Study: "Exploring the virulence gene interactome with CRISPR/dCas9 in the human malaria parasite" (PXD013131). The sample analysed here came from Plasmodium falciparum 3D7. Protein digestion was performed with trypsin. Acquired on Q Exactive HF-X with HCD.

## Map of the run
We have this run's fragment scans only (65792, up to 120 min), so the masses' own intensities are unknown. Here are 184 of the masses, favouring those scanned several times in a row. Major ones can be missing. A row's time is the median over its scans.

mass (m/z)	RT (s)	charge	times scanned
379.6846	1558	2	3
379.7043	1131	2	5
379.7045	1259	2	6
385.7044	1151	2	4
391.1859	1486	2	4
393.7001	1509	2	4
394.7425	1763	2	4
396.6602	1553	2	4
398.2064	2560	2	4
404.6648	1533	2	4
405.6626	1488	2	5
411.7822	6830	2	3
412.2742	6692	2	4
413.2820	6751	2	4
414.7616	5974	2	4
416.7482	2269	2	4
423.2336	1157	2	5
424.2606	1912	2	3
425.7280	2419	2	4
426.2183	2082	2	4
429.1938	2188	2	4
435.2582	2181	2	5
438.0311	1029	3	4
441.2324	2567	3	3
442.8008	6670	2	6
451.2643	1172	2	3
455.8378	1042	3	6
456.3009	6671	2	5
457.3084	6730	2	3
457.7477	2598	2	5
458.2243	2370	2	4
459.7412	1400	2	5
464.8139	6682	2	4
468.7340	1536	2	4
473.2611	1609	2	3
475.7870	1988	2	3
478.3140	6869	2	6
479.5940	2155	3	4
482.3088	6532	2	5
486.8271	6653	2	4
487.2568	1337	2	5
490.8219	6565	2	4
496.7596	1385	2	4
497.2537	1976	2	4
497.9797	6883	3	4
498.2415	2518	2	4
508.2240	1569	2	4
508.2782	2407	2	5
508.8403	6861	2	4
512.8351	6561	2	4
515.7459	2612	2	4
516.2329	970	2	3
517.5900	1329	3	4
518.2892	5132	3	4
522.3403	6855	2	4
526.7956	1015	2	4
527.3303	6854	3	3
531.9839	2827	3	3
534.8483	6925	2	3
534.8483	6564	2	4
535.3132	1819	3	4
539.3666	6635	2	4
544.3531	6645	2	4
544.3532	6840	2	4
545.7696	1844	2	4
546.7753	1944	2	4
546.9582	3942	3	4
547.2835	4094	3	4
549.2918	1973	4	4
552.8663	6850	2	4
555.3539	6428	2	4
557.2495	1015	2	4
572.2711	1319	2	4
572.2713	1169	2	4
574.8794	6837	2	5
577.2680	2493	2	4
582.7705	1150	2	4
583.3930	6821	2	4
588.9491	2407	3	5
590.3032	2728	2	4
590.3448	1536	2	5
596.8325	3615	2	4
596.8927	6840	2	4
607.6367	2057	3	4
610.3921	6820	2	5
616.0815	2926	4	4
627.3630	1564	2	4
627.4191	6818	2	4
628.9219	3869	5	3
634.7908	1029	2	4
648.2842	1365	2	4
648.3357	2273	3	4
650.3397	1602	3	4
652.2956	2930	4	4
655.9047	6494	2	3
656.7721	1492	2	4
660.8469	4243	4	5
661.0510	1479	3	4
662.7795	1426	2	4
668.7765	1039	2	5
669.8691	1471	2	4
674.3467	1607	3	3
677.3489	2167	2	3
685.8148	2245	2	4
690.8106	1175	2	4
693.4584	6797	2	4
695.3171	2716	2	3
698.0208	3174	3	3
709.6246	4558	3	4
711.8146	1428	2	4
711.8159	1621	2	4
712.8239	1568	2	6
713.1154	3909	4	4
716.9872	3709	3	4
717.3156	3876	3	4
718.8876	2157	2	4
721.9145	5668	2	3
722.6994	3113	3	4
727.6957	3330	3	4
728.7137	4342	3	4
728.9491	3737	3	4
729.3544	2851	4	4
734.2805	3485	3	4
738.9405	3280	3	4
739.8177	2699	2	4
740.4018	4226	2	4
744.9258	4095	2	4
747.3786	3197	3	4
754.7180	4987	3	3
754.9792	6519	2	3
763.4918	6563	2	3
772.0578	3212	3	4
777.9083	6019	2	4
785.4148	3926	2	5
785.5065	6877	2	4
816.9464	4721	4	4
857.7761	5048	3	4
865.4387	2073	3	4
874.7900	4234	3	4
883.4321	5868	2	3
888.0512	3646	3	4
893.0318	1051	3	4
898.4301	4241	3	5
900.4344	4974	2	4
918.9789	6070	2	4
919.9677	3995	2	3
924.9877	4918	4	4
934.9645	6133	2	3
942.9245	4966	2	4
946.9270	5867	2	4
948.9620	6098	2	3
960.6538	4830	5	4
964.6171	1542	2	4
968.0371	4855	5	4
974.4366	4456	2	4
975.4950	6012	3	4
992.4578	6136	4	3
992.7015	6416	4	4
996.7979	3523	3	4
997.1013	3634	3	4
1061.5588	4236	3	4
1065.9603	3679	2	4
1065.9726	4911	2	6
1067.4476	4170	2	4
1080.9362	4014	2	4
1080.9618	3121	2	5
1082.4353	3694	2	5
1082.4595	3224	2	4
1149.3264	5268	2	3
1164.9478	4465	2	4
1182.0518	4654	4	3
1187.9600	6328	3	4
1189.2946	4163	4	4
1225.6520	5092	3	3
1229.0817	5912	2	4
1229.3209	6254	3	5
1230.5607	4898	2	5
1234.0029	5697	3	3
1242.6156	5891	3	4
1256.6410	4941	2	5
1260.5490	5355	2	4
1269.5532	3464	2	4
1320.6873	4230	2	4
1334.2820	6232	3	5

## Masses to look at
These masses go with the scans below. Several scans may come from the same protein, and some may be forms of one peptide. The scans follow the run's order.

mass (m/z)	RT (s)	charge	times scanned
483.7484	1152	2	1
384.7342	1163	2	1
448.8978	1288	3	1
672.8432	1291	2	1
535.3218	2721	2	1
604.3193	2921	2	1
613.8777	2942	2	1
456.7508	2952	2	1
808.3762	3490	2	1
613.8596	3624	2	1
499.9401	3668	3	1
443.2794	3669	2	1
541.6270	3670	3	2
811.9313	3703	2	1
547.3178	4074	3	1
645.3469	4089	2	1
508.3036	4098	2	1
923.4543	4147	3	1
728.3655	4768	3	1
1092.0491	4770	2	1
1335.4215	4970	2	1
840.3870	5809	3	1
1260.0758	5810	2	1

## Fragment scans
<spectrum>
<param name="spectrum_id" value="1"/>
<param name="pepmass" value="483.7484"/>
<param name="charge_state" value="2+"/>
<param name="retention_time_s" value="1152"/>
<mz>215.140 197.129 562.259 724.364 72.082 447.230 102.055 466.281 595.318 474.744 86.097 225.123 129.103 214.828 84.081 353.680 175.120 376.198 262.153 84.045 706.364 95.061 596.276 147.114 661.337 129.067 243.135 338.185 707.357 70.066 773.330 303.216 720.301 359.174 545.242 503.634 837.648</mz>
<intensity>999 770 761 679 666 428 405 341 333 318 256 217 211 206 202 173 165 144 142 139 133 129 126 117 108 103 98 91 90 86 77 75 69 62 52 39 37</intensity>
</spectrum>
Assignments:
84.045  imm. E-H2O
84.081  imm. K-NH3
86.097  imm. L/I
102.055  a1
129.103  y1-H2O
147.114  y1
215.140  a2
225.123  b2-H2O
243.135  b2
303.216  y2
353.680  y5-H2O++
466.281  y3
474.744  prec-H2O++
595.318  y4
706.364  y5-H2O
724.364  y5
Proposed peptides:
1) EIEEYRK	0.98

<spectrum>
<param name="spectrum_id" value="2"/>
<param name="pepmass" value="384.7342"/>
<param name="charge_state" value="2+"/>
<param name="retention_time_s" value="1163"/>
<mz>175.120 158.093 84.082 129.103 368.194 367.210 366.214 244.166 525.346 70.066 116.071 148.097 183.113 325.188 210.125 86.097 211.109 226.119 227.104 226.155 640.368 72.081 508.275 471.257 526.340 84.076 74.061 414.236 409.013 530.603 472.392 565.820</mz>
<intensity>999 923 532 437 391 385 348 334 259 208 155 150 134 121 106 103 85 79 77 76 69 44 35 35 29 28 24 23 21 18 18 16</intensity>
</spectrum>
Assignments:
70.066  imm. P
84.082  imm. K-NH3
86.097  imm. L/I
129.103  y1-H2O
226.119  b2-H2O
226.155  y2-H2O
227.104  b2-NH3
244.166  y2
508.275  b5-NH3
525.346  y5
640.368  y6
Proposed peptides:
1) KDPLAPK	0.95

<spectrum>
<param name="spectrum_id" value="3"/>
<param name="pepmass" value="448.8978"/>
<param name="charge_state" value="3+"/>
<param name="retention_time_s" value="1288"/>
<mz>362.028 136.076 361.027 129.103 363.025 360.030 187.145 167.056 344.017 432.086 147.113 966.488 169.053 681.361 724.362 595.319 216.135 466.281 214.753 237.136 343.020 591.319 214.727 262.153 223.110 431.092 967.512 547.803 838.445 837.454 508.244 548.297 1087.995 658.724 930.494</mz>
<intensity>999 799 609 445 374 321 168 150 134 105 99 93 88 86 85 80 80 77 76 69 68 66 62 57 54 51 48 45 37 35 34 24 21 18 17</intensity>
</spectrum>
Relative to scan 1, this peptide measures about 378.19 Da heavier. Shared peaks include that scan's y1, y3, y4 and y5.
Assignments:
129.103  y1-H2O
136.076  imm. Y
147.113  y1
223.110  a2
466.281  y3
508.244  b4
547.803  y8++
591.319  y9++
595.319  y4
724.362  y5
837.454  y6
966.488  y7
Proposed peptides:
1) YSKEIEEYRK	0.99

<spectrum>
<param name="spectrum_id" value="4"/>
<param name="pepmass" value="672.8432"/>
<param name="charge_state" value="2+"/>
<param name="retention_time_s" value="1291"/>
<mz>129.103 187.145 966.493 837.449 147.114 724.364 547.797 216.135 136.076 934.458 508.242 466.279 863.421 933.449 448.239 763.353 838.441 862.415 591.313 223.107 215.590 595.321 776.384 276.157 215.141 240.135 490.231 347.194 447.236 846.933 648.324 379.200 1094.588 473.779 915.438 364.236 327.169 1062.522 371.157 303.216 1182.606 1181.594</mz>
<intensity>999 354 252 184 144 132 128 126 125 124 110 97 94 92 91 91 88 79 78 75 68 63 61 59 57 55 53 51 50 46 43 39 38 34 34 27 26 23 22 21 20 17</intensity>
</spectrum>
Same neutral mass as scan 3, in a different charge state and at about the same time. The peaks in common include scan 3's y1, y3, y4, y5, y6, y7, y8++ and y9++.
Assignments:
129.103  y1-H2O
136.076  imm. Y
147.114  y1
223.107  a2
303.216  y2
379.200  b3
466.279  y3
490.231  b4-H2O
508.242  b4
547.797  y8++
591.313  y9++
595.321  y4
724.364  y5
837.449  y6
966.493  y7
1094.588  y8
Proposed peptides:
1) YSKEIEEYRK	0.99

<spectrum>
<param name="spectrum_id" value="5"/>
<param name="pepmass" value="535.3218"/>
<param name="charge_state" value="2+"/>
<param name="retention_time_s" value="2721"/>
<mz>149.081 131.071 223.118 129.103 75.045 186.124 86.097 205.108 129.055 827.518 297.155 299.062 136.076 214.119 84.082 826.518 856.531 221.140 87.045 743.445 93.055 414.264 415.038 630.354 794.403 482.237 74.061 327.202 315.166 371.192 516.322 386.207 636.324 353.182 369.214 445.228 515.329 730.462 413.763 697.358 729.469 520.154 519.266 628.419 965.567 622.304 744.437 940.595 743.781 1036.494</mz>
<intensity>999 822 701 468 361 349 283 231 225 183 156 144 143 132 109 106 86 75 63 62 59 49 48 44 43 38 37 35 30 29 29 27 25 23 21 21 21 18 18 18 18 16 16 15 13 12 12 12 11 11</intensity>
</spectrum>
Assignments:
84.082  imm. K-NH3
86.097  imm. L/I
129.103  y1-H2O
186.124  a2
214.119  b2
327.202  b3
386.207  y3-NH3
516.322  y4
630.354  y5
743.445  y6
856.531  y7
Proposed peptides:
1) NVLLNIQQK	0.95
Probable co-eluting peptide: KIPTLAIGVR (2+, m/z 534.35): y5 515.329, y6 628.419, y7 729.469, y8 826.518

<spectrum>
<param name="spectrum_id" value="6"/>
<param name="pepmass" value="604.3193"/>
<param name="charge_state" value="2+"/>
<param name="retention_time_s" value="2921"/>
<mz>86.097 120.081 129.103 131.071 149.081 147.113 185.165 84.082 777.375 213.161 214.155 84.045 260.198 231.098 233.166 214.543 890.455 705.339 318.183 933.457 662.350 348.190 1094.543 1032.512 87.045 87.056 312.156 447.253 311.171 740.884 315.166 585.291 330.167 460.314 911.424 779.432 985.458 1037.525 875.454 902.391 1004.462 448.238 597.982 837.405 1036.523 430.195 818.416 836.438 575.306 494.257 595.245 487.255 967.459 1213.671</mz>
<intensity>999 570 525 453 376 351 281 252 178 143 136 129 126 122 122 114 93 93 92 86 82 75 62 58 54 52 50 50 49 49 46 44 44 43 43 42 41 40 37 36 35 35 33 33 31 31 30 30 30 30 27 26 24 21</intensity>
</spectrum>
Assignments:
84.045  imm. Q-NH3
84.082  imm. K-NH3
86.097  imm. L/I
87.056  imm. N
120.081  imm. F
129.103  y1-H2O
147.113  y1
315.166  int(SQV)
318.183  b3
348.190  y3
430.195  int(DSQV)
447.253  y4
575.306  y5
662.350  y6
777.375  y7
890.455  y8
1037.525  y9
1094.543  y10
Proposed peptides:
1) LGFIDSQVSNK	0.99

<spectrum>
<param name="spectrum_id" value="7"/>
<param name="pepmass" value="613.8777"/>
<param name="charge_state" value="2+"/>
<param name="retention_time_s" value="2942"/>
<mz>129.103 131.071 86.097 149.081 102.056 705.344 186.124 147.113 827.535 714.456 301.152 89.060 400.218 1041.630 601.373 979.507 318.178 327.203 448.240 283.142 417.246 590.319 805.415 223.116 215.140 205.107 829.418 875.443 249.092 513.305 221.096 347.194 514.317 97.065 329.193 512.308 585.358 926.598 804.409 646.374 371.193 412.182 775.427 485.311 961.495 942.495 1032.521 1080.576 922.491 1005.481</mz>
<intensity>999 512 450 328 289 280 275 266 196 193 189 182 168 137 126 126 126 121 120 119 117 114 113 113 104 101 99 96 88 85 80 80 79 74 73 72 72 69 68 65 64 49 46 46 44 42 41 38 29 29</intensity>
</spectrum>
Assignments:
86.097  imm. L/I
129.103  y1-H2O
147.113  y1
186.124  b2
283.142  b3-H2O
301.152  b3
318.178  y3
400.218  b4
417.246  y4
485.311  a5
512.308  y10-H2O++
513.305  b5
601.373  y6
714.456  y7
827.535  y8
926.598  y9
1041.630  y10
Proposed peptides:
1) GKDVIIALVGNK	0.99
Probable co-eluting peptide: TLKGETTTEAVDAATAEK (3+, m/z 612.65): b2 215.140, y3 347.194, y4 448.240, y6 590.319, y7 705.344, y8 804.409, y9 875.443, b10 1032.521

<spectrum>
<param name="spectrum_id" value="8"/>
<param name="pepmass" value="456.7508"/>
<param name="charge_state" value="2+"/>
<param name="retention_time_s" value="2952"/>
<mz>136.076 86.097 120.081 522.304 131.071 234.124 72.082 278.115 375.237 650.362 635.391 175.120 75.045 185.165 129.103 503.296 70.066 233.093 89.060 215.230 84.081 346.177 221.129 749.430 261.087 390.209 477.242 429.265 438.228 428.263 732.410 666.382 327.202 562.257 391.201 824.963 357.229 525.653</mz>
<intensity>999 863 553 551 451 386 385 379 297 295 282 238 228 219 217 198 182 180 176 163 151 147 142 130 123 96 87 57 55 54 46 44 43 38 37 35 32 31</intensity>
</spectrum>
Assignments:
72.082  imm. V
86.097  imm. L/I
120.081  imm. F
136.076  imm. Y
175.120  y1
261.087  b2-NH3
278.115  b2
357.229  y3-H2O
375.237  y3
391.201  b3
522.304  y4
635.391  y5
732.410  y6-NH3
749.430  y6
Proposed peptides:
1) YNIFVTR	0.99

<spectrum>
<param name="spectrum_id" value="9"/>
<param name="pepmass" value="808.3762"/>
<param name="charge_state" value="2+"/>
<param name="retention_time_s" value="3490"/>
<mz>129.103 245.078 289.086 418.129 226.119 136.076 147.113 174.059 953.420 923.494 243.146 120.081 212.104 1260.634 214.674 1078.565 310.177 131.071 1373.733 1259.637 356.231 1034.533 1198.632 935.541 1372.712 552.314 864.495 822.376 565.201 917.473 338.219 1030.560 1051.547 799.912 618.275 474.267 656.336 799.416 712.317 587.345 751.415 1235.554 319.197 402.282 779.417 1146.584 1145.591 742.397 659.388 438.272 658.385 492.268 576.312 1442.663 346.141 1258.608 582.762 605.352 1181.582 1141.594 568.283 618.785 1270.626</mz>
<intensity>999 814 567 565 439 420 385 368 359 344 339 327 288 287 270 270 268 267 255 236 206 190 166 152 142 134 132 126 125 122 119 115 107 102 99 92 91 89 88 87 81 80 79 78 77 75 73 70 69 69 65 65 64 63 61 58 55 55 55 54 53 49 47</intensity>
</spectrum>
Assignments:
120.081  imm. F
129.103  y1-H2O
136.076  imm. Y
147.113  y1
174.059  b1
289.086  b2
310.177  y2
356.231  int(LNK)
418.129  b3
438.272  y3
552.314  y4
565.201  b4
923.494  y8
1034.533  y9-NH3
1051.547  y9
1181.582  y10-NH3
1198.632  y10
Proposed peptides:
1) [Acetyl]-MDEFQNSGLNKYK	0.99

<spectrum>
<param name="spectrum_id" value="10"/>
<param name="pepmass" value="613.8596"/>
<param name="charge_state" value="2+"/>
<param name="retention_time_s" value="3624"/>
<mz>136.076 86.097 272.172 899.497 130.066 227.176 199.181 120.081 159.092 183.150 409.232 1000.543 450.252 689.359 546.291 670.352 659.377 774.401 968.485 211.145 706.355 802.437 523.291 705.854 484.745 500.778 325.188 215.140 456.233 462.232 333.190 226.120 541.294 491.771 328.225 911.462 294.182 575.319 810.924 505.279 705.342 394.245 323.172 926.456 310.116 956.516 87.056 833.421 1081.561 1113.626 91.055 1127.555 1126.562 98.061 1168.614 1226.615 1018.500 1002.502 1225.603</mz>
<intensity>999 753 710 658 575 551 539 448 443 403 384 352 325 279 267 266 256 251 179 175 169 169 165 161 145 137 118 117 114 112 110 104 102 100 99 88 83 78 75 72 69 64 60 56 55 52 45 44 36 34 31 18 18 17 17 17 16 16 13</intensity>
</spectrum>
Assignments:
86.097  imm. L/I
87.056  imm. N
199.181  a2
227.176  b2
325.188  int(PLN)
328.225  b3
333.190  y3
450.252  y8++
462.232  y4
491.771  y9-H2O++
500.778  y9++
575.319  y5
689.359  y6
802.437  y7
899.497  y8
1000.543  y9
1113.626  y10
Proposed peptides:
1) ILTPLNIEGTR	0.99

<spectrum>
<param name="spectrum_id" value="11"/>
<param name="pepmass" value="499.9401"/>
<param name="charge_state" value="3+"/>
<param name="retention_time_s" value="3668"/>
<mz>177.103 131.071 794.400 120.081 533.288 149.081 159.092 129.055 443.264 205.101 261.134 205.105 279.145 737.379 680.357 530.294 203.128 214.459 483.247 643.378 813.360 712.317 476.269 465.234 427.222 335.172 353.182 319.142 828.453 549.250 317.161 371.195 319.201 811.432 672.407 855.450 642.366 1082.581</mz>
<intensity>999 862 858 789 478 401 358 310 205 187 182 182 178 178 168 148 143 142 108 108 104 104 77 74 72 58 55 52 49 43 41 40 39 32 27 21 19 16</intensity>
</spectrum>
Assignments:
159.092  imm. W
443.264  y4
530.294  y5
643.378  y6
811.432  y8-NH3
828.453  y8
855.450  b8
Proposed peptides:
1) LIGEAWGQLSPAQK	0.90
Probable co-eluting peptide: GFGGFGGMLR (2+, m/z 499.75): b4 319.142, y4 476.269, y5 533.288, y6 680.357, y7 737.379, y8 794.400

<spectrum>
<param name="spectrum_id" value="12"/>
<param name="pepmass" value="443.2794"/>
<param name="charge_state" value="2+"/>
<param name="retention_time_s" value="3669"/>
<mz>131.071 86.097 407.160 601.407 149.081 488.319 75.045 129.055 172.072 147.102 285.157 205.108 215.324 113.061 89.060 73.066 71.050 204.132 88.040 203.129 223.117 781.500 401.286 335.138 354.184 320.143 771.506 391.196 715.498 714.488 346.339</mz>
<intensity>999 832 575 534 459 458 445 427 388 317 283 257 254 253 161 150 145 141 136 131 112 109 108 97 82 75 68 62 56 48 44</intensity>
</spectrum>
Assignments:
86.097  imm. L/I
172.072  b2
285.157  b3
401.286  y3
488.319  y4
601.407  y5
714.488  y6
771.506  y7
Proposed peptides:
1) NGLLSIIR	0.99

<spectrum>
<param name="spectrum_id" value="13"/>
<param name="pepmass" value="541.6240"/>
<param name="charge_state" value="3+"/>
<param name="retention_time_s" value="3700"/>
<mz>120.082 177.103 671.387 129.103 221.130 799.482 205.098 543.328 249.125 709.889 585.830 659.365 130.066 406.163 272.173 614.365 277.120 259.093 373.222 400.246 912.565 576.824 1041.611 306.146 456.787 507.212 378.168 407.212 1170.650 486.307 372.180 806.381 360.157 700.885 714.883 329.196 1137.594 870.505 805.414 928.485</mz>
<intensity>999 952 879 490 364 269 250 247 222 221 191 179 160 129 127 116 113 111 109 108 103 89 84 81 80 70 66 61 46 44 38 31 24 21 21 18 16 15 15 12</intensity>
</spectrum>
Assignments:
120.082  imm. F
177.103  a2
205.098  b2
221.130  int(FT-CO)
249.125  int(FT)
259.093  int(EE)
272.173  y2
277.120  int(FE)
306.146  b3
360.157  int(TFE-H2O)
372.180  int(EEL)
373.222  y3
378.168  int(TFE)
400.246  y8++
406.163  int(FEE)
456.787  y9++
486.307  y4
507.212  int(TFEE)
543.328  y5
576.824  y11-H2O++
585.830  y11++
614.365  y6
659.365  y12++
671.387  y7
700.885  y13-H2O++
709.889  y13++
799.482  y8
806.381  b7-H2O
912.565  y9
1041.611  y10
1170.650  y11
Proposed peptides:
1) GFTFEELKGAGLTPR	0.99

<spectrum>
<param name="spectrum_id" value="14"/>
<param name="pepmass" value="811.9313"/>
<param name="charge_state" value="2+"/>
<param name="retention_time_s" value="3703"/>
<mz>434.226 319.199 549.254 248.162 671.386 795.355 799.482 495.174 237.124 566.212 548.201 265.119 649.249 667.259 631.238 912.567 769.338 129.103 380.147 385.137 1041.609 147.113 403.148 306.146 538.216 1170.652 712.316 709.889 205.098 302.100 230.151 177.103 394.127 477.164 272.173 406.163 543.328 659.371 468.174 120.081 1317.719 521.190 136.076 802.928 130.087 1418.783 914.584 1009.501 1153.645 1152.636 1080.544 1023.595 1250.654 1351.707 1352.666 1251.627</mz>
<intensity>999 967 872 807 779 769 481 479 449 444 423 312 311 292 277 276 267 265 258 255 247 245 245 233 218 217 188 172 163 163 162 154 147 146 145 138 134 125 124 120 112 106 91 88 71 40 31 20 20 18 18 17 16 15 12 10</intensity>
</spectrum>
The same neutral mass as scan 13, at another charge and at about the same time. Recurring here: scan 13's y5, y7, y8, y9, y10, y11, y12++ and y13++.
Assignments:
120.081  imm. F
177.103  a2
205.098  b2
272.173  y2
306.146  b3
406.163  int(FEE)
543.328  y5
659.371  y12++
671.386  y7
709.889  y13++
799.482  y8
802.928  prec-H2O++
912.567  y9
1009.501  b9
1023.595  y10-H2O
1041.609  y10
1080.544  b10
1152.636  y11-H2O
1153.645  y11-H2O isotope
1170.652  y11
1250.654  b12
1317.719  y12
1351.707  b13
1418.783  y13
Proposed peptides:
1) GFTFEELKGAGLTPR	0.99

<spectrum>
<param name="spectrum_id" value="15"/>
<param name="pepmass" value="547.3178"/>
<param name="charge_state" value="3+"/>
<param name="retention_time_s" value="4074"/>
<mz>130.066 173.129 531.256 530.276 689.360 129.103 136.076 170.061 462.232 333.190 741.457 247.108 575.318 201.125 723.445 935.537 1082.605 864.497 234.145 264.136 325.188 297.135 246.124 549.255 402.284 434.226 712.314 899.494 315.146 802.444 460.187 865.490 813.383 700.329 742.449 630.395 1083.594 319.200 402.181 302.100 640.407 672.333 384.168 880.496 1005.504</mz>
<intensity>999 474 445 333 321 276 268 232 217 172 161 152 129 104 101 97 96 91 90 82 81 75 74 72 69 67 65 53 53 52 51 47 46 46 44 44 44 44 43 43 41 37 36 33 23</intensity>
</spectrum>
Against scan 10, this peptide measures about 413.23 Da heavier. Recurring here: that scan's y3, y4, y5, y6, y7 and y8. Moved by the same mass: scan 10's b2 to 640.407 (b6 here), b3 to 741.457 (b7 here).
Assignments:
325.188  int(PLN)
333.190  y3
462.232  y4
575.318  y5
640.407  b6
672.333  y6-NH3
689.360  y6
723.445  b7-H2O
741.457  b7
802.444  y7
899.494  y8
Proposed peptides:
1) GLDKILTPLNIEGTR	0.99

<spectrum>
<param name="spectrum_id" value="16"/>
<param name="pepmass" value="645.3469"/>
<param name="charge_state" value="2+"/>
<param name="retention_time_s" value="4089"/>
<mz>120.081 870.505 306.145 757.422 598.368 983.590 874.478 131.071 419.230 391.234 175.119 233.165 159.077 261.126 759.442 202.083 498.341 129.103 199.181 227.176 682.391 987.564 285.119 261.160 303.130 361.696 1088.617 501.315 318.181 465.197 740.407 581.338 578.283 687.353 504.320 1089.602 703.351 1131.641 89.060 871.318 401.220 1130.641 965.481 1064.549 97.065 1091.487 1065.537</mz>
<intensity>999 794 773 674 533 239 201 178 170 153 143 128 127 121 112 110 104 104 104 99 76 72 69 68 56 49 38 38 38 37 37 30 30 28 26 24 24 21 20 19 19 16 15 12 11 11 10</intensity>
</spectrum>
Assignments:
120.081  imm. F
175.119  y1
202.083  b2
285.119  b3-H2O
303.130  b3
498.341  y4
874.478  y7
987.564  y8
1088.617  y9
Proposed peptides:
1) SNTIDNFPLLR	0.99

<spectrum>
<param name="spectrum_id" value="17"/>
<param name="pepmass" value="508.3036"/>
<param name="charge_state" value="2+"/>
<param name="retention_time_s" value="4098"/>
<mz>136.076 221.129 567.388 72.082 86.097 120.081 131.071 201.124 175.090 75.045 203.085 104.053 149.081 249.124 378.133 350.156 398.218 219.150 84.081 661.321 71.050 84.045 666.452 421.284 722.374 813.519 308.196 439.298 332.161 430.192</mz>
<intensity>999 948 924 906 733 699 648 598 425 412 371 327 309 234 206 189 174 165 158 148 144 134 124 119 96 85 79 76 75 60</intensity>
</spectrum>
Assignments:
72.082  imm. V
84.081  imm. K-NH3
86.097  imm. L/I
104.053  imm. M
120.081  imm. F
175.090  a2
203.085  b2
308.196  int(PPI)
350.156  b3
421.284  int(PPII)
567.388  y5
666.452  y6
813.519  y7
Proposed peptides:
1) MAFVPPIIK	0.90

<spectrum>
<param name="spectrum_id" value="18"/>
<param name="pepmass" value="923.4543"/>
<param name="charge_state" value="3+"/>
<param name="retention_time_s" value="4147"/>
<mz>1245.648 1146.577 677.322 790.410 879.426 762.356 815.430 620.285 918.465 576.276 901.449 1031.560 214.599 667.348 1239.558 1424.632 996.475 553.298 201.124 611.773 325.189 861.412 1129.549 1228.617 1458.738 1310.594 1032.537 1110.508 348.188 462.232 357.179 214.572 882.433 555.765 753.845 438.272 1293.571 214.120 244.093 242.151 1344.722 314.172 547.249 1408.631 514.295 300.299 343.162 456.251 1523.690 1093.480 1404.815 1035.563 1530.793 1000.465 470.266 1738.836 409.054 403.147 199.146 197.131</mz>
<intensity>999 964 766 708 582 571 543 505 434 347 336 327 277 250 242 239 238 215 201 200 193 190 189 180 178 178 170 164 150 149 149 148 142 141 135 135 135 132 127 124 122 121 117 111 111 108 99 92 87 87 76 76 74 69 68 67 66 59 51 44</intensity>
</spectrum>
Assignments:
199.146  int(VV)
214.120  int(NV)
242.151  int(IQ)
244.093  int(NE)
314.172  int(VVD)
325.189  b3
343.162  int(NLD)
348.188  y3
357.179  int(DIQ)
438.272  b4
462.232  y4
553.298  b5
576.276  y5
667.348  b6
677.322  y6
790.410  y7
882.433  b8
901.449  y8-NH3
918.465  y8
996.475  b9
1031.560  y9
1093.480  b10-NH3
1110.508  b10
1129.549  y10-NH3
1146.577  y10
1228.617  y11-NH3
1239.558  b11
1245.648  y11
1293.571  b12-NH3
1310.594  b12
1344.722  y12
1424.632  b13
1458.738  y13
1523.690  b14
Proposed peptides:
1) LPNLDNTNNNEANVVDIQLTNNSNK	0.95
2) PLNLDNTNNNEANVVDIQLTNNSNK	0.05
These differ by one swap of neighbours.

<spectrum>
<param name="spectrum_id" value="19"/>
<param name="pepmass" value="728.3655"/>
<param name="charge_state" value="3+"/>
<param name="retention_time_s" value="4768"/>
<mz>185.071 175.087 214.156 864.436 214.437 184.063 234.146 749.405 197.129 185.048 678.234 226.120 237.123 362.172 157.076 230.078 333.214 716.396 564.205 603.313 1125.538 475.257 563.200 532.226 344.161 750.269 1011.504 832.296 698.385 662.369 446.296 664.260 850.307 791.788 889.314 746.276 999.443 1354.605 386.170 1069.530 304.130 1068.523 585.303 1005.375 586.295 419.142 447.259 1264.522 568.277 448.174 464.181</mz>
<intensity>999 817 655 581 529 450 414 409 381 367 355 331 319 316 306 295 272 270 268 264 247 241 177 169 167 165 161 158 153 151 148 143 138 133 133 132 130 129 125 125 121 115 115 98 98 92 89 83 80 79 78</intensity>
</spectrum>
Assignments:
214.156  a2
234.146  y2
333.214  y3
344.161  int(PTY-H2O)
362.172  int(PTY)
419.142  int(DSSE)
446.296  y4
475.257  int(IPTY)
585.303  b5-H2O
586.295  b5-NH3
603.313  b5
662.369  y6
698.385  b6-H2O
716.396  b6
749.405  y7
864.436  y8
1011.504  y9
1068.523  y10
1069.530  y10 isotope
1125.538  y11
1354.605  y13
Proposed peptides:
1) QIPTYILDNGGFDSSEIVSK	0.99

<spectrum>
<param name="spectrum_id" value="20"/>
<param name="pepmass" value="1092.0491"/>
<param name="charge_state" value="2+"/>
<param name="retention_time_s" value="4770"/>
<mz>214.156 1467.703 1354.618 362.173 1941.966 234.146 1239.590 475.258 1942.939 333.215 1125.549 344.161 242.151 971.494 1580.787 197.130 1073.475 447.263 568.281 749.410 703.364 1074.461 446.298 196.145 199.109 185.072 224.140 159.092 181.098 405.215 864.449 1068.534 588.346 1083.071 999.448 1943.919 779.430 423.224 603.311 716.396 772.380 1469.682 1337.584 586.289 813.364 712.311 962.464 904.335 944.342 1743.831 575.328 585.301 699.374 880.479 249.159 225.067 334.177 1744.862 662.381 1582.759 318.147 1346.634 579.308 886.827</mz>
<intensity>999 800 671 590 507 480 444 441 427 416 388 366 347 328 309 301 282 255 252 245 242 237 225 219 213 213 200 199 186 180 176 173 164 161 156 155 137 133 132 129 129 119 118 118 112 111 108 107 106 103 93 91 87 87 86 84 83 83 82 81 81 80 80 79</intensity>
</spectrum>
The same neutral mass as scan 19, at another charge and at about the same time. The peaks in common include scan 19's y2, y3, y4, y6, y7, y10, y11 and y13.
Assignments:
181.098  int(PT-H2O)
199.109  int(PT)
214.156  a2
224.140  b2-H2O
234.146  y2
242.151  b2
333.215  y3
344.161  int(PTY-H2O)
362.173  int(PTY)
423.224  b4-NH3
446.298  y4
475.258  int(IPTY)
585.301  b5-H2O
586.289  b5-NH3
603.311  b5
662.381  y6
699.374  b6-NH3
703.364  int(PTYILD)
716.396  b6
749.410  y7
962.464  y18-H2O++
971.494  y18++
1068.534  y10
1125.549  y11
1239.590  y12
1337.584  y13-NH3
1354.618  y13
1467.703  y14
1580.787  y15
1743.831  y16
1941.966  y18
Proposed peptides:
1) QIPTYILDNGGFDSSEIVSK	0.99

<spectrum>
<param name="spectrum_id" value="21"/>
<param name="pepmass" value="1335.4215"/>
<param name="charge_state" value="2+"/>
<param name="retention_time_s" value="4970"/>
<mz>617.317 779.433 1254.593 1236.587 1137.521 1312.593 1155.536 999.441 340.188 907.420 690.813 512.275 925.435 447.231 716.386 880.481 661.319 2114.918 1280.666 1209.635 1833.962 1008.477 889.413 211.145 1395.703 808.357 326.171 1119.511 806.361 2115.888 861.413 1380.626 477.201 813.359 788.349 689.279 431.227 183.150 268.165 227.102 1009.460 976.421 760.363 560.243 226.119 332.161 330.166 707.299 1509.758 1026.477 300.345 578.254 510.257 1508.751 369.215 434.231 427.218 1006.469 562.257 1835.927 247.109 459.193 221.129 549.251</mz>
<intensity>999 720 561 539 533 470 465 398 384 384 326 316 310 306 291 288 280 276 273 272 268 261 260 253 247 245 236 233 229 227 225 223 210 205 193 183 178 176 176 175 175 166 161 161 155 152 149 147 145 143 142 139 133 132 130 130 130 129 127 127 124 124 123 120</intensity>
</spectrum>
Assignments: no assignments
Proposed peptides: no peptide assigned

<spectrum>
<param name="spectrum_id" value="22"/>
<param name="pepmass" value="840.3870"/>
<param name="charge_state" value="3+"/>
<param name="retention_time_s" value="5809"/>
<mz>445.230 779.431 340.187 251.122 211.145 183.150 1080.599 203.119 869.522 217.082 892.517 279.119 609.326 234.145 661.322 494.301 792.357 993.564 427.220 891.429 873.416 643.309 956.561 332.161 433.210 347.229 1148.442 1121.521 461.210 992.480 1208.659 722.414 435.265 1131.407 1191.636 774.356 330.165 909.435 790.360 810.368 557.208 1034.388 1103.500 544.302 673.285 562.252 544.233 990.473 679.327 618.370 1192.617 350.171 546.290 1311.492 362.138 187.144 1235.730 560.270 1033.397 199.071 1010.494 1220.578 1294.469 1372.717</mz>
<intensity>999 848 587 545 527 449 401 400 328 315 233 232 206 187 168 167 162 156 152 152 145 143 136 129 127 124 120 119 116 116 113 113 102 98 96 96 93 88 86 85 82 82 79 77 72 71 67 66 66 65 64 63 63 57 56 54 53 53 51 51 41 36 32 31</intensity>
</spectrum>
Assignments:
234.145  y2
251.122  a2
279.119  b2
347.229  y3
433.210  int(GIDF)
494.301  y4
557.208  b4
609.326  y5
722.414  y6
779.431  y7
892.517  y8
993.564  y9
1034.388  b8
1080.599  y10
1131.407  b9-NH3
1148.442  b9
1191.636  y11-NH3
1208.659  y11
1294.469  b10-NH3
1311.492  b10
Proposed peptides:
1) FMYDTFDNNYQSTIGIDFLSK	0.99

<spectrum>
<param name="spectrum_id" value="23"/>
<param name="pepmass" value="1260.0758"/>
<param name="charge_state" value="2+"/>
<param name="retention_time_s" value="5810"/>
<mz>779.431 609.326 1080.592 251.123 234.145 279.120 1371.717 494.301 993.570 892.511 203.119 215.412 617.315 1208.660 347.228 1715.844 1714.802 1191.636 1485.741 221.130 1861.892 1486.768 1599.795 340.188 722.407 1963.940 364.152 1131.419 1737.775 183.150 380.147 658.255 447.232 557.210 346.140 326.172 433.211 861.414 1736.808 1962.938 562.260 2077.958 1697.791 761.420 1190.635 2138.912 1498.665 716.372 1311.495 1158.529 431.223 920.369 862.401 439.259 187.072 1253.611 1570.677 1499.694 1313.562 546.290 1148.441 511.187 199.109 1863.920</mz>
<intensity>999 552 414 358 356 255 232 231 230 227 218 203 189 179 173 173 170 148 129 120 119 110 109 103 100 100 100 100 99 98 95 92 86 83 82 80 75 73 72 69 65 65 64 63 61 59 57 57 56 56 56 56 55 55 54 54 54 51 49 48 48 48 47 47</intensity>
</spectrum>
The same neutral mass as scan 22, at another charge and at about the same time. Recurring here: scan 22's y4, y5, y6, y7, y8, y9, y10 and y11.
Assignments:
234.145  y2
251.123  a2
279.120  b2
346.140  int(DTF-H2O)
347.228  y3
364.152  int(DTF)
380.147  int(YDT)
433.211  int(GIDF)
494.301  y4
511.187  int(MYDT)
557.210  b4
609.326  y5
658.255  b5
722.407  y6
761.420  y7-H2O
779.431  y7
892.511  y8
993.570  y9
1080.592  y10
1131.419  b9-NH3
1148.441  b9
1190.635  y11-H2O
1191.636  y11-NH3
1208.660  y11
1311.495  b10
1371.717  y12
1485.741  y13
1599.795  y14
1697.791  y15-NH3
1714.802  y15
1861.892  y16
1962.938  y17
1963.940  y17 isotope
2077.958  y18
Proposed peptides:
1) FMYDTFDNNYQSTIGIDFLSK	0.99

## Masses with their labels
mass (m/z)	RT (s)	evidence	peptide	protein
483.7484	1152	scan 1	EIEEYRK	High mobility group protein B2 (Q8IB14)
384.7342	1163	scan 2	KDPLAPK	High mobility group protein B2 (Q8IB14)
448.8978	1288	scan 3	YSKEIEEYRK	High mobility group protein B2 (Q8IB14)
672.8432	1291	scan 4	YSKEIEEYRK	High mobility group protein B2 (Q8IB14)
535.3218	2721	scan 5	NVLLNIQQK	Uncharacterized protein (Q8II83)
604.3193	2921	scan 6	LGFIDSQVSNK	Glycerol-3-phosphate dehydrogenase (O97245)
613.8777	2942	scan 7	GKDVIIALVGNK	Ras-related protein Rab-6 (Q8IHR8)
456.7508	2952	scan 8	YNIFVTR	Uncharacterized protein (Q8II83)
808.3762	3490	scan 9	[Acetyl]-MDEFQNSGLNKYK	Ras-related protein Rab-6 (Q8IHR8)
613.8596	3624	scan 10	ILTPLNIEGTR	CCT-beta (O97247)
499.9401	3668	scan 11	LIGEAWGQLSPAQK	High mobility group protein B2 (Q8IB14)
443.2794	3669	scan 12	NGLLSIIR	Serine/threonine-protein phosphatase (Q8IAM8)
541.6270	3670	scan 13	GFTFEELKGAGLTPR	60S ribosomal protein L13 (Q8IAX6)
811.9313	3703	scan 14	GFTFEELKGAGLTPR	60S ribosomal protein L13 (Q8IAX6)
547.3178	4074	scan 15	GLDKILTPLNIEGTR	CCT-beta (O97247)
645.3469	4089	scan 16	SNTIDNFPLLR	Glycerol-3-phosphate dehydrogenase (O97245)
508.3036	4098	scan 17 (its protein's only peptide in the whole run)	MAFVPPIIK	Alpha/beta hydrolase fold domain containing protein, putative (Q8IIG3) (rests on one peptide)
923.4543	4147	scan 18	LPNLDNTNNNEANVVDIQLTNNSNK	Ras-related protein Rab-6 (Q8IHR8)
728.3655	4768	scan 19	QIPTYILDNGGFDSSEIVSK	CCT-beta (O97247)
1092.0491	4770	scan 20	QIPTYILDNGGFDSSEIVSK	CCT-beta (O97247)
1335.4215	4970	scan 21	unknown	-
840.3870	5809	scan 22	FMYDTFDNNYQSTIGIDFLSK	Ras-related protein Rab-6 (Q8IHR8)
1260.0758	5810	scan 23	FMYDTFDNNYQSTIGIDFLSK	Ras-related protein Rab-6 (Q8IHR8)

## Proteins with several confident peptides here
- Scans 1, 2, 3, 4 and 11: 4 peptides of High mobility group protein B2 (PF3D7_0817900, Q8IB14). These scans cover residues 19-25, 59-72 and 86-95 of its 99 residues.
- Scans 5 and 8: 2 peptides of Uncharacterized protein (PF3D7_1128000.1, Q8II83). These scans cover residues 827-833 and 1603-1611 of its 1789 residues.
- Scans 6 and 16: 2 peptides of Glycerol-3-phosphate dehydrogenase (PF3D7_0306400, O97245). These scans cover residues 191-201 and 603-613 of its 653 residues.
- Scans 7, 9, 18, 22 and 23: 4 peptides of Ras-related protein Rab-6 (PF3D7_1144900, Q8IHR8). These scans cover residues 1-13, 31-51, 114-125 and 172-196 of its 207 residues.
- Scans 10, 15, 19 and 20: 3 peptides of CCT-beta (PF3D7_0306800, O97247). These scans cover residues 45-59 and 447-466 of its 533 residues.